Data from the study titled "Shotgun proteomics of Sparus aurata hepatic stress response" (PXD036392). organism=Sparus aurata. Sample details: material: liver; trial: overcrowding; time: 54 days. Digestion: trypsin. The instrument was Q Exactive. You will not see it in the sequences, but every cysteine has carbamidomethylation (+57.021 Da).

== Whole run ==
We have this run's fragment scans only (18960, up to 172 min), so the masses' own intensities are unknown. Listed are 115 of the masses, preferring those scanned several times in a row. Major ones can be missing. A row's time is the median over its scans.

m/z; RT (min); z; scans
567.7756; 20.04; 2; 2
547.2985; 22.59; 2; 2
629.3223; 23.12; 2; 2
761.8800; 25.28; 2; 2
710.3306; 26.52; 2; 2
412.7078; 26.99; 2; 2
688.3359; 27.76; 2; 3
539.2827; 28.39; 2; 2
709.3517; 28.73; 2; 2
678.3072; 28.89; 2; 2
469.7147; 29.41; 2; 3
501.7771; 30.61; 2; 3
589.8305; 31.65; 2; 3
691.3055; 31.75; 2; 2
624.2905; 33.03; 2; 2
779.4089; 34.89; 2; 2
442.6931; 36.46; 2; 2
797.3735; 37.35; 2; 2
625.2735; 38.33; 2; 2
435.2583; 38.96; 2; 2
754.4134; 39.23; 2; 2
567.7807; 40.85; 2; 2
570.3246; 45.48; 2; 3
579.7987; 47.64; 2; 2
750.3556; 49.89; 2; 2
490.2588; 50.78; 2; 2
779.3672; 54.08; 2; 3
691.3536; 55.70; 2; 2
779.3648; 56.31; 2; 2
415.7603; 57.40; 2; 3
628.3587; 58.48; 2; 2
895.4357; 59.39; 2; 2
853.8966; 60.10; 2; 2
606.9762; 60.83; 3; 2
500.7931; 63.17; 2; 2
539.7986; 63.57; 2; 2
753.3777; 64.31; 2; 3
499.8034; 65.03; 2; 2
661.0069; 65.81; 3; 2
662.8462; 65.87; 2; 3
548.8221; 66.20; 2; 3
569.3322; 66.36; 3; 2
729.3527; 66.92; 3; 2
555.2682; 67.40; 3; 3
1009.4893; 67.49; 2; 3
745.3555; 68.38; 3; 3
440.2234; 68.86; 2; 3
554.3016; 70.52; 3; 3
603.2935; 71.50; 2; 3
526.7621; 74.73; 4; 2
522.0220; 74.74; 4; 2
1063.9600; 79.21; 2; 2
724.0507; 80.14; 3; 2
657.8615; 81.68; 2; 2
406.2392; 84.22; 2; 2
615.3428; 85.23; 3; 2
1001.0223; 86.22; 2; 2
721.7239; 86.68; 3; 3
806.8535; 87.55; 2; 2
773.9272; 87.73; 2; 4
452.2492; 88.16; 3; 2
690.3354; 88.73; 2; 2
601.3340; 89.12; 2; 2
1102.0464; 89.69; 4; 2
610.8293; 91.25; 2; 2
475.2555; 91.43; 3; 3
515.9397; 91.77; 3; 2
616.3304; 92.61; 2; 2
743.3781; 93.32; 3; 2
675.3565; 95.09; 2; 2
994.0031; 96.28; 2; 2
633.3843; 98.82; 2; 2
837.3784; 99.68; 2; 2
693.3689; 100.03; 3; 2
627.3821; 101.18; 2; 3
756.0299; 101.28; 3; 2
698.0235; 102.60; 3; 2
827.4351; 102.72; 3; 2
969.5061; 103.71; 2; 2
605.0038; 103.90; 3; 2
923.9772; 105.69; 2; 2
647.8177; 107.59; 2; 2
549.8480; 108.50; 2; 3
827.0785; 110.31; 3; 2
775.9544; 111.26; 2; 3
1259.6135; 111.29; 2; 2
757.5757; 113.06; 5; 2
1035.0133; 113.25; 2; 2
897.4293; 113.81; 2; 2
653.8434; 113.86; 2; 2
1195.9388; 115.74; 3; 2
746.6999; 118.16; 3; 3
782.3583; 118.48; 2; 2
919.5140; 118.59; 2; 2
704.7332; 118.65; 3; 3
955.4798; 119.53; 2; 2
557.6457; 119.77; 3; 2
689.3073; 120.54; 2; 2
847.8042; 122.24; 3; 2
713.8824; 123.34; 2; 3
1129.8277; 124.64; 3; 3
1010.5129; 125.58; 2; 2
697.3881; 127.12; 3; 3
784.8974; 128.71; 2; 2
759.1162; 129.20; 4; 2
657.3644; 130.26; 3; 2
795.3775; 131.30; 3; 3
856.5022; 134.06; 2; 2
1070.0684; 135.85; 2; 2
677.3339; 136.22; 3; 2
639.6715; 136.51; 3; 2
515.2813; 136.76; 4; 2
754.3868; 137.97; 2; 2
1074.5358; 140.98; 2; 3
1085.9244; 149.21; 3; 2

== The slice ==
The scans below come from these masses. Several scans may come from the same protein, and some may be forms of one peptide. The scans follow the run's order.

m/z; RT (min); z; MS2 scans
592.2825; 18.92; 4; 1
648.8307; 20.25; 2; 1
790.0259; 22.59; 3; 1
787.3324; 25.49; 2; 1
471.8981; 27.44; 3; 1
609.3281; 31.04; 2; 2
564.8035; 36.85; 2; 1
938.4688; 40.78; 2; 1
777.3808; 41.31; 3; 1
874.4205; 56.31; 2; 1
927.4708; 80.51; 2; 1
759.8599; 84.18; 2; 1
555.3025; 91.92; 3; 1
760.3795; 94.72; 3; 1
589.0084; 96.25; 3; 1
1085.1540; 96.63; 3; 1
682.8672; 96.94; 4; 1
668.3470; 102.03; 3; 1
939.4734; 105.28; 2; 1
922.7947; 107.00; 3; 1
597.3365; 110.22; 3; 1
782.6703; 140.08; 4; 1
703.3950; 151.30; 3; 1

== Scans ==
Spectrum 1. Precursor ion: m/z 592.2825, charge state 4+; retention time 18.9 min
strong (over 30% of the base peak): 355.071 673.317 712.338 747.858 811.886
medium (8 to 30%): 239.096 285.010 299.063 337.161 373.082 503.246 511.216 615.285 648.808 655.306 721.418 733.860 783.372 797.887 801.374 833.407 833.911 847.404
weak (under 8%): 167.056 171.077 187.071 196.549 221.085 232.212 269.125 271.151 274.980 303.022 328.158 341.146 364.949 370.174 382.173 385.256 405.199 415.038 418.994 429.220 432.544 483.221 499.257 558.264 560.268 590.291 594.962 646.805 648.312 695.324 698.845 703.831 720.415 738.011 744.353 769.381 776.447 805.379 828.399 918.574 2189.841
Matched peaks: {"y5": 503.25, "y6": 560.27, "y7": 673.32, "y7^2": 337.16, "y8": 744.35, "y9": 801.37, "b3": 271.15, "b6": 558.26, "b7": 615.29, "b14^2": 648.31, "b14^3": 432.54, "b16^2": 712.34, "b17^2": 747.86, "b18^2": 783.37, "b19^2": 811.89, "b20^2": 847.40, "y7-H2O": 655.31, "y7-H2O^2": 328.16, "b16-NH3^2": 703.83, "internal GP[+15.9949]": 171.08, "internal GE": 187.07, "internal P[+15.9949]GP[+15.9949]G": 341.15, "internal PGEAGA": 483.22, "b14^2+i": 648.81}
Putative IDs:
  GGRGETGP[+15.9949]AGRPGEAGAAGAP[+15.9949]GP[+15.9949]GGEK 25%
  GGRGETGPAGRP[+15.9949]GEAGAAGAP[+15.9949]GP[+15.9949]GGEK 10%
Localization is not certain.
Source protein: Collagen, type I, alpha 1b (COL1A1, A0A671YFV1), if the peptide is right

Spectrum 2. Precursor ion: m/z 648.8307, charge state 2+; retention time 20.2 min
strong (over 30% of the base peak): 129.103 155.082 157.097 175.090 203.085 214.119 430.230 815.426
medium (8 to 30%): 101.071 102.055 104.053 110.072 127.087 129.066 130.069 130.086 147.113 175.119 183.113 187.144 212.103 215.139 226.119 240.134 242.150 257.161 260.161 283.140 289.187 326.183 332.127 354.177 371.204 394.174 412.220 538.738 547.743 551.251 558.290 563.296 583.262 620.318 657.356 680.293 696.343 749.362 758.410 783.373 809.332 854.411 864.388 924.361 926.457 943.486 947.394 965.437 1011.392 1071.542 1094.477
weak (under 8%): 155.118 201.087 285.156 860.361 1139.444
Matched peaks: {"y1": 147.11, "y2": 260.16, "y4": 430.23, "y6": 558.29, "y7": 657.36, "y8": 758.41, "y9": 815.43, "y10": 943.49, "y12": 1071.54, "y14^2": 620.32, "b2": 155.08, "b3": 226.12, "b4": 283.14, "b5": 354.18, "y1-H2O": 129.10, "y1-NH3": 130.09, "y2-H2O": 242.15, "y4-H2O": 412.22, "y10-NH3": 926.46, "a2": 127.09, "a5": 326.18, "imm(Q)": 101.07}
Putative IDs:
  GPAGAQGTVGAP[+15.9949]GP[+15.9949]K 75%
Source protein: Collagen, type I, alpha 1b (COL1A1, A0A671YFV1), if the peptide is right

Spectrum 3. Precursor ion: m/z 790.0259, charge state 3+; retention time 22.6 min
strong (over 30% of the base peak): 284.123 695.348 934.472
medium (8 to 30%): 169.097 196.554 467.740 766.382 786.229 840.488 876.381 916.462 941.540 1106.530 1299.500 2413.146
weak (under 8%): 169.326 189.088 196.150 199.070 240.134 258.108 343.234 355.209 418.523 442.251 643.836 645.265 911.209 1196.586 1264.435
Matched peaks: {"y3": 355.21, "y6": 695.35, "y7": 766.38, "y9": 934.47, "y9^2": 467.74, "y9-H2O": 916.46, "b2-NH3": 199.07, "internal PA": 169.10, "internal ST": 189.09, "internal PAA": 240.13, "internal QE": 258.11}
Putative IDs:
  QSETGGTQENDSTVPAAPQDAHK 60%
Source protein: FYVE, RhoGEF and PH domain containing 4a (fgd4a, A0A671U4V2), if the peptide is right

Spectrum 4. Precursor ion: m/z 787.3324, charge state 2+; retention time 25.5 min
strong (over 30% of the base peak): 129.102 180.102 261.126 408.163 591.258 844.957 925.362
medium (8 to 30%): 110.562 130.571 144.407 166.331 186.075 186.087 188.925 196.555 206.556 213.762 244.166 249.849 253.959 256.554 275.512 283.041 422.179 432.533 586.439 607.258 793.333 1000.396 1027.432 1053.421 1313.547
Matched peaks: {"y3": 422.18, "y5": 607.26, "y8": 925.36, "y9": 1053.42, "y11": 1313.55, "b2": 261.13, "b3": 408.16}
Putative IDs:
  LM[+15.9949]M[+15.9949]LQSCAGQSCR 99%
Source protein: N-acetylglucosamine-6-sulfatase (GNS, A0A671XAC5)

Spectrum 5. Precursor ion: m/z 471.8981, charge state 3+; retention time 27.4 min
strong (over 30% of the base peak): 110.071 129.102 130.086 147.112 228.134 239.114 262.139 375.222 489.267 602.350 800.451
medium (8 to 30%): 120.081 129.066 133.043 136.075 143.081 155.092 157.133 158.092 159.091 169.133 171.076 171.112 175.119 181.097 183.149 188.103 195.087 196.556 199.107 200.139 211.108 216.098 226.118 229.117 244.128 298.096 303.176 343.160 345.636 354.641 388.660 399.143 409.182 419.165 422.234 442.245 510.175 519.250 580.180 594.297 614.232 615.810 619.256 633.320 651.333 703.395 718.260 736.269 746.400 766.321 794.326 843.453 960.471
Matched peaks: {"y1": 147.11, "y2": 262.14, "y3": 375.22, "y4": 489.27, "y5": 602.35, "y6": 703.40, "y7": 800.45, "y8": 960.47, "b2": 216.10, "b5": 614.23, "y1-H2O": 129.10, "y1-NH3": 130.09, "y2-H2O": 244.13, "b7-H2O": 794.33, "a2": 188.10, "internal PT-CO": 171.11, "internal PT-H2O": 181.10, "internal PT": 199.11, "internal IN-CO": 200.14, "internal IN": 228.13, "internal LD": 229.12, "internal TH": 239.11, "internal HC": 298.10, "internal NLD": 343.16, "internal THC": 399.14, "imm(H)": 110.07, "imm(C(cam))": 133.04}
Putative IDs:
  NTTHCPTINLDK 99%
Source protein: Large ribosomal subunit protein uL15 (RPL27A, A0A671YIZ3)

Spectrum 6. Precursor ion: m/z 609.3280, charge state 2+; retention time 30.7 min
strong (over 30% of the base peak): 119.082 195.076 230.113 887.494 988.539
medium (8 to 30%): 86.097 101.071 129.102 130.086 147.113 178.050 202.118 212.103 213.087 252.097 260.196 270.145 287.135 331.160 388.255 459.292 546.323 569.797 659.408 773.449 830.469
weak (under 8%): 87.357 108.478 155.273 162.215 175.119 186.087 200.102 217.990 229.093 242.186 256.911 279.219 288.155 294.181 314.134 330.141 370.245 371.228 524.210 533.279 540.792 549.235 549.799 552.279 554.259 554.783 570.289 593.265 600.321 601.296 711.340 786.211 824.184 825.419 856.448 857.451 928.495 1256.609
Matched peaks: {"y1": 147.11, "y2": 260.20, "y3": 388.26, "y4": 459.29, "y5": 546.32, "y6": 659.41, "y7": 773.45, "y8": 830.47, "y9": 887.49, "y10": 988.54, "b2": 230.11, "b3": 331.16, "y1-H2O": 129.10, "y1-NH3": 130.09, "y2-H2O": 242.19, "y3-H2O": 370.25, "y3-NH3": 371.23, "y11-H2O^2": 549.80, "b2-H2O": 212.10, "b2-NH3": 213.09, "b3-NH3": 314.13, "a2": 202.12, "p-H2O^2": 600.32, "internal AQ": 200.10, "internal GGN": 229.09, "internal QTG": 287.14, "internal TGGN": 330.14, "imm(L/I)": 86.10, "imm(Q)": 101.07}
Putative IDs:
  TQTGGNLSAQLK 99%
Source protein: pancreatic elastase (CELA1, A0A671UDQ0)

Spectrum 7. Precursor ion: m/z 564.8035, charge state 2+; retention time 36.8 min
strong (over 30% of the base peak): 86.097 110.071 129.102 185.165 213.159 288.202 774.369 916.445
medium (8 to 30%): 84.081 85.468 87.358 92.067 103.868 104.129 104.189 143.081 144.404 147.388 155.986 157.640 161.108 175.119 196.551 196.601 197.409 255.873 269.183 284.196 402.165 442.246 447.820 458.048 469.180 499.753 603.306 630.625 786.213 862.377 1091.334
Matched peaks: {"y1": 175.12, "y2": 288.20, "y5": 603.31, "y7": 774.37, "y9": 916.45, "b2": 213.16, "b3": 284.20, "y10-NH3^2": 499.75, "a2": 185.17, "internal AA": 143.08, "imm(L/I)": 86.10}
Putative IDs:
  LVAAGNAEDLR 99%
Source protein: Carnitine O-palmitoyltransferase 2, mitochondrial (CPT2, A0A671UYL3)

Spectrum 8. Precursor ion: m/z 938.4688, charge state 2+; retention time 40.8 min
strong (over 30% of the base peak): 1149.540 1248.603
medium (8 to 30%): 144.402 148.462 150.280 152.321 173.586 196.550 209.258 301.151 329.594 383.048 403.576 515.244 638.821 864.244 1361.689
Matched peaks: {"y11": 1149.54, "y12": 1248.60, "y13": 1361.69, "b6": 515.24, "internal QTA": 301.15}
Putative IDs:
  DVTAGALVGSDGEEQTAKK 60%
Source protein: Vitamin K-dependent gamma-carboxylase (GGCX, A1KXW0), if the peptide is right

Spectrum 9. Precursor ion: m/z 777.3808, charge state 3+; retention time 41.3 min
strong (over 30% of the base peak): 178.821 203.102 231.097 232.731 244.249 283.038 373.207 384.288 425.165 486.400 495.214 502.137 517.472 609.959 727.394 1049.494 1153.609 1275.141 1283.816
Matched peaks: {"y3": 373.21, "y11": 1153.61, "b2": 231.10, "a2": 203.10}
Putative IDs:
  TEEGESSVETKPISPVSEAPEK 60%
Source protein: KIAA0513 (KIAA0513, A0A671XXW1), if the peptide is right

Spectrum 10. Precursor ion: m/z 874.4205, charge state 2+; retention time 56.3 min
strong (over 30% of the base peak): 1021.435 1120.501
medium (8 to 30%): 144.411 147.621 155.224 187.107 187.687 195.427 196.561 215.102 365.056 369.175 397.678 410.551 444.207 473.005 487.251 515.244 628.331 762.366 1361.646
Matched peaks: {"y7": 762.37, "y10": 1021.44, "y11": 1120.50, "y14": 1361.65, "b2": 215.10, "b5": 444.21, "b6": 515.24, "b7": 628.33, "b4-H2O": 369.18, "a2": 187.11, "a6": 487.25}
Putative IDs:
  DVTAGALVGSDGEEQTAK 90%
Source protein: Vitamin K-dependent gamma-carboxylase (GGCX, A1KXW0)

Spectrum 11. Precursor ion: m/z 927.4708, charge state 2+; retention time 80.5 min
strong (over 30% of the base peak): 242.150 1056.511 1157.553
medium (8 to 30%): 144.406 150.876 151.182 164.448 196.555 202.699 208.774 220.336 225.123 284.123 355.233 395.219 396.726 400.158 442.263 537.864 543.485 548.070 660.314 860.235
Matched peaks: {"y5": 660.31, "y9": 1056.51, "y10": 1157.55, "b2": 242.15, "b3": 355.23, "b2-NH3": 225.12}
Putative IDs:
  IQLENVTPGLEHNFDK 90%
Source protein: Metalloendopeptidase (LOC115586111, A0A671X9Q6)

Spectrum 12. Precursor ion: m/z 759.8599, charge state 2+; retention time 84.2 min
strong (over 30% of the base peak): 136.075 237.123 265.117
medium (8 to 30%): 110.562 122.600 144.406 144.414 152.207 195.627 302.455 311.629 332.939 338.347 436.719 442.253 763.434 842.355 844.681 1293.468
Matched peaks: {"y7": 842.36, "b2": 265.12, "b8-NH3^2": 436.72, "a2": 237.12, "imm(Y)": 136.08}
Putative IDs:
  TYINGKPDYDYGL 60%
Source protein: Glutathione S-transferase omega (GSTO1, A0A671WJM6), if the peptide is right

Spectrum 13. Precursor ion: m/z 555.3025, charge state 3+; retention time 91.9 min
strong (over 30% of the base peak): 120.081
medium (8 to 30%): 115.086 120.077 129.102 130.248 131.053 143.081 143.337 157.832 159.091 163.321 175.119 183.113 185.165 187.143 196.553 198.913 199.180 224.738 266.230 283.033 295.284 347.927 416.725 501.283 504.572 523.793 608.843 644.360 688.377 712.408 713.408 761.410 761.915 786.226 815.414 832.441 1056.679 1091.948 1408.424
Matched peaks: {"y1": 175.12, "y6^2": 416.73, "y8^2": 523.79, "y10^2": 608.84, "y11^2": 644.36, "y13^2": 761.41, "b2": 143.08, "y6-NH3": 815.41, "a2": 115.09, "imm(F)": 120.08, "y13^2+i": 761.92}
Putative IDs:
  AAFSAGITIPEQFRR 90%
Source protein: Aldehyde dehydrogenase (ALDH3B2, A0A671U6F0)

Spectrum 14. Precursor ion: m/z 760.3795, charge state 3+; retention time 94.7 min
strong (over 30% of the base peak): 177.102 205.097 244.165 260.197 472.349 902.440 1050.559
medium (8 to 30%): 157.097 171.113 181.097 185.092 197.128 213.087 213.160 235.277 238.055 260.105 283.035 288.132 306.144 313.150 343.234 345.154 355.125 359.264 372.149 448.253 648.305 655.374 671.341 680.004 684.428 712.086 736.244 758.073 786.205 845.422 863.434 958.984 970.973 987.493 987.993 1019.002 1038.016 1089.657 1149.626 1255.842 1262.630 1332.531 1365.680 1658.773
Matched peaks: {"y2": 260.20, "y3": 359.26, "y4": 472.35, "y6": 684.43, "y15^2": 902.44, "y16^2": 958.98, "y17^2": 987.49, "y18^2": 1038.02, "b2": 205.10, "b3": 306.14, "b3-H2O": 288.13, "b4-H2O": 345.15, "a2": 177.10, "y17^2+i": 987.99}
Putative IDs:
  GFTGIDSNYERPEEPDLVLK 90%
Source protein: 3'-phosphoadenosine 5'-phosphosulfate synthase 2a (PAPSS2, A0A671WQR6)

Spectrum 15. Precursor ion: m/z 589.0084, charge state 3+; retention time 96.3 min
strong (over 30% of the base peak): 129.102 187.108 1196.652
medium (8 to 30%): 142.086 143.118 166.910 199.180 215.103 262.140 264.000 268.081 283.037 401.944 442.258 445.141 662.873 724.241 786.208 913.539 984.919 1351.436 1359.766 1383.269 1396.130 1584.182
Matched peaks: {"y2": 262.14, "y8": 913.54, "y11": 1196.65, "y12^2": 662.87, "b2": 215.10, "y1-H2O": 129.10, "a2": 187.11}
Putative IDs:
  DVIIKPDAPNTLLLDK 90%
Source protein: Geranylgeranyl transferase type-2 subunit beta (RABGGTB, A0A671WIG0)

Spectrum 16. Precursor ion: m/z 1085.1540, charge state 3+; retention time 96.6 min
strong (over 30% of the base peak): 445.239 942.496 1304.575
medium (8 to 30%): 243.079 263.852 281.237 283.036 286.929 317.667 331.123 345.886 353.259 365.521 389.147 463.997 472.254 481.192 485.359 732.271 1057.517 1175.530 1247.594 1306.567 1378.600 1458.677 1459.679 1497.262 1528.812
Matched peaks: {"y4": 445.24, "y9": 942.50, "y10": 1057.52, "y14": 1458.68, "b3": 389.15, "b2-NH3": 243.08, "y14+i": 1459.68}
Putative IDs:
  QMEGSSFQFALYGEGYSEGQDPSQGKPNSK 60%
Source protein: Saccharopine dehydrogenase-like oxidoreductase (SCCPDH, A0A671UW85), if the peptide is right

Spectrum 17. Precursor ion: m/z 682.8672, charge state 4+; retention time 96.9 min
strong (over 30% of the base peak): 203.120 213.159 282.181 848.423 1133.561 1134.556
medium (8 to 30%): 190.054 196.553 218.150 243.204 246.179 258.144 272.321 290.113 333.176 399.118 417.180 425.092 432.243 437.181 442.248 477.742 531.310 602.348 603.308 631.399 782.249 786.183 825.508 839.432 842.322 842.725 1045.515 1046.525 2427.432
Matched peaks: {"y2": 218.15, "y3": 333.18, "y4": 432.24, "y5": 531.31, "y6": 602.35, "y10": 1045.52, "y24^3": 839.43, "b2": 213.16, "y10+i": 1046.53}
Putative IDs:
  VLVSLLTAGRDESDKVDEAQAVVDAK 90%
Source protein: a variant or close relative of Annexin (ANXA4, A0A671WMU2)

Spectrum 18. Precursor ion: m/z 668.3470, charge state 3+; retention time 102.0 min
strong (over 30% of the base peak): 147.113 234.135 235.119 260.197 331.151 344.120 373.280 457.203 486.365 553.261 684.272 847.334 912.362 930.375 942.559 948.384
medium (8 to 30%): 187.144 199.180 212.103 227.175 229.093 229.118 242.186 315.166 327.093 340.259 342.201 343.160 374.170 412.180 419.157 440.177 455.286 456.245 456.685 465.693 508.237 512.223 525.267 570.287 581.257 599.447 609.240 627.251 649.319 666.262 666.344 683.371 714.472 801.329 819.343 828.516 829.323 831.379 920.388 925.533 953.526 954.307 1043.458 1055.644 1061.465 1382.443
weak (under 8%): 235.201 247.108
Matched peaks: {"y1": 147.11, "y2": 260.20, "y3": 373.28, "y3^2": 187.14, "y4": 486.37, "y5": 599.45, "y6": 714.47, "y7": 828.52, "y8": 942.56, "y9": 1055.64, "b2": 235.12, "b4": 512.22, "b5": 627.25, "b6": 684.27, "b7": 847.33, "b8": 948.38, "b9": 1061.47, "y2-H2O": 242.19, "y8-NH3": 925.53, "b3-H2O": 331.15, "b5-H2O": 609.24, "b6-H2O": 666.26, "b7-H2O": 829.32, "b8-H2O": 930.38, "b8-H2O^2": 465.69, "b9-H2O": 1043.46, "a7": 819.34, "a8": 920.39, "internal IL-CO": 199.18, "internal PN": 212.10, "internal IL": 227.18, "internal NN": 229.09, "internal DI": 229.12, "internal ILL": 340.26, "internal DIL": 342.20, "internal NDI": 343.16, "internal NND": 344.12, "internal DILL": 455.29, "internal NDIL": 456.25, "internal INND": 457.20}
Putative IDs:
  HPNYN[+0.9840]GYTINNDILLIK 99%
Source protein: chymotrypsin (CTRB2, A0A671VC77)

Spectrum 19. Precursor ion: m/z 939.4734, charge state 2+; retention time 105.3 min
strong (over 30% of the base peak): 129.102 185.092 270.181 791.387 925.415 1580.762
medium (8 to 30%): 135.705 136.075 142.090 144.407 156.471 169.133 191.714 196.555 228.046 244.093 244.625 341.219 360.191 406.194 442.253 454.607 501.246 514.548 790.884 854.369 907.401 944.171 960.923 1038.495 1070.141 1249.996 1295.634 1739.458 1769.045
Matched peaks: {"y3": 501.25, "y6": 854.37, "y7": 925.42, "y8": 1038.50, "y11": 1295.63, "y14": 1580.76, "y14^2": 790.88, "b2": 185.09, "y7-H2O": 907.40, "a3": 270.18, "imm(Y)": 136.08}
Putative IDs:
  [+42.0106]-AAIPSTGSLIATHDYYR 90%
Source protein: Pancreatic progenitor cell differentiation and proliferation factor a (ppdpfa, A0A671VMR2)

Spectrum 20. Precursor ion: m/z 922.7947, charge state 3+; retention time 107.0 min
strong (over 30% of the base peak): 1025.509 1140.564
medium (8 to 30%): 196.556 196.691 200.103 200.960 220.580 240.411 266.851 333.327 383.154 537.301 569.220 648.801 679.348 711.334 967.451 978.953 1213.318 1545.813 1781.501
Matched peaks: {"y6": 679.35, "y13^2": 711.33, "y18^2": 978.95, "y21^2": 1140.56, "b2": 200.10}
Putative IDs:
  AQSSIPLLGYTVDDSARPTDGQATFR 60%
Source protein: FYVE, RhoGEF and PH domain containing 4a (fgd4a, A0A671U4V2), if the peptide is right

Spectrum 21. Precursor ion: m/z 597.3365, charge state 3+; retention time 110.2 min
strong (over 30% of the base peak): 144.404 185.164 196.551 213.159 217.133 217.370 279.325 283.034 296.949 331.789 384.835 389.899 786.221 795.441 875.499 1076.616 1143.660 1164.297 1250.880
Matched peaks: {"y6": 795.44, "y9": 1076.62, "b2": 213.16, "a2": 185.16}
Putative IDs:
  LVGEPFAPALHLQLER 60%
Source protein: Serine palmitoyltransferase 1 (SPTLC1, A0A671Y4L7), if the peptide is right

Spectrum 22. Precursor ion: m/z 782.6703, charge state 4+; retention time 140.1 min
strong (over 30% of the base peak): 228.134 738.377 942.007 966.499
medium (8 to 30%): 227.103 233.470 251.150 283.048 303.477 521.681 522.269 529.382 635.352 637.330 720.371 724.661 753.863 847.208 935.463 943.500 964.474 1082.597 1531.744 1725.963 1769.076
Matched peaks: {"y17^2": 942.01, "y20^2": 1082.60, "b2": 251.15, "b6": 637.33, "b7": 738.38, "b9": 964.47, "b7-H2O": 720.37, "internal PE": 227.10}
Putative IDs:
  HILSDATPEPALPLGVLTSENRDVWAGLR 60%
Source protein: Carnitine O-palmitoyltransferase 2, mitochondrial (CPT2, A0A671UYL3), if the peptide is right

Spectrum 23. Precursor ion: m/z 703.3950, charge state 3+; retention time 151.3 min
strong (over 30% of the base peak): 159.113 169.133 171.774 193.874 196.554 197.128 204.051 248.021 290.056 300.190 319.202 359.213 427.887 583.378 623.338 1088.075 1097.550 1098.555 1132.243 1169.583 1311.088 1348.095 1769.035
Matched peaks: {"y5": 623.34, "y9": 1097.55, "b3": 300.19, "b6": 583.38, "a2": 159.11}
Putative IDs:
  SVILGLLMLAPVYDAYELK 60%
Source protein: Annexin (ANXA4, A0A671WMU2), if the peptide is right

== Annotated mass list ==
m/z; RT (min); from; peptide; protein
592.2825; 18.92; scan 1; GGRGETGP[+15.9949]AGRPGEAGAAGAP[+15.9949]GP[+15.9949]GGEK (only a guess); COL1A1, if the peptide is right
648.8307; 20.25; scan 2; GPAGAQGTVGAP[+15.9949]GP[+15.9949]K (uncertain); COL1A1, if the peptide is right
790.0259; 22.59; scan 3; QSETGGTQENDSTVPAAPQDAHK (uncertain); fgd4a, if the peptide is right
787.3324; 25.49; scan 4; LM[+15.9949]M[+15.9949]LQSCAGQSCR; GNS
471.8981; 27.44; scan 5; NTTHCPTINLDK; RPL27A
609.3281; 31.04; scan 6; TQTGGNLSAQLK; CELA1
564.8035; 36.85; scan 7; LVAAGNAEDLR; CPT2
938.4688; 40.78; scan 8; DVTAGALVGSDGEEQTAKK (uncertain); GGCX, if the peptide is right
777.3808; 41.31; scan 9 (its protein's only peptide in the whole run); TEEGESSVETKPISPVSEAPEK (uncertain); KIAA0513 (A0A671XXW1), if the peptide is right (rests on one peptide)
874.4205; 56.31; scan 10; DVTAGALVGSDGEEQTAK; GGCX
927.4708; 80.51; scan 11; IQLENVTPGLEHNFDK; Metalloendopeptidase (A0A671X9Q6)
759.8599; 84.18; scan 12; TYINGKPDYDYGL (uncertain); GSTO1, if the peptide is right
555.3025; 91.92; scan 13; AAFSAGITIPEQFRR; ALDH3B2
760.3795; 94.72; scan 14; GFTGIDSNYERPEEPDLVLK; PAPSS2
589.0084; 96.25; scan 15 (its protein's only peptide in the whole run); DVIIKPDAPNTLLLDK; RABGGTB (rests on one peptide)
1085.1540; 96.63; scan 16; QMEGSSFQFALYGEGYSEGQDPSQGKPNSK (uncertain); SCCPDH, if the peptide is right
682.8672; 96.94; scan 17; VLVSLLTAGRDESDKVDEAQAVVDAK; a variant or close relative of ANXA4
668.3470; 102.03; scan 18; HPNYN[+0.9840]GYTINNDILLIK; CTRB2
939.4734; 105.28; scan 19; [+42.0106]-AAIPSTGSLIATHDYYR; ppdpfa
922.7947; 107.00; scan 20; AQSSIPLLGYTVDDSARPTDGQATFR (uncertain); fgd4a, if the peptide is right
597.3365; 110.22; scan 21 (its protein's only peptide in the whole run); LVGEPFAPALHLQLER (uncertain); SPTLC1, if the peptide is right (rests on one peptide)
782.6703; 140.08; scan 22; HILSDATPEPALPLGVLTSENRDVWAGLR (uncertain); CPT2, if the peptide is right
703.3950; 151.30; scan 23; SVILGLLMLAPVYDAYELK (uncertain); ANXA4, if the peptide is right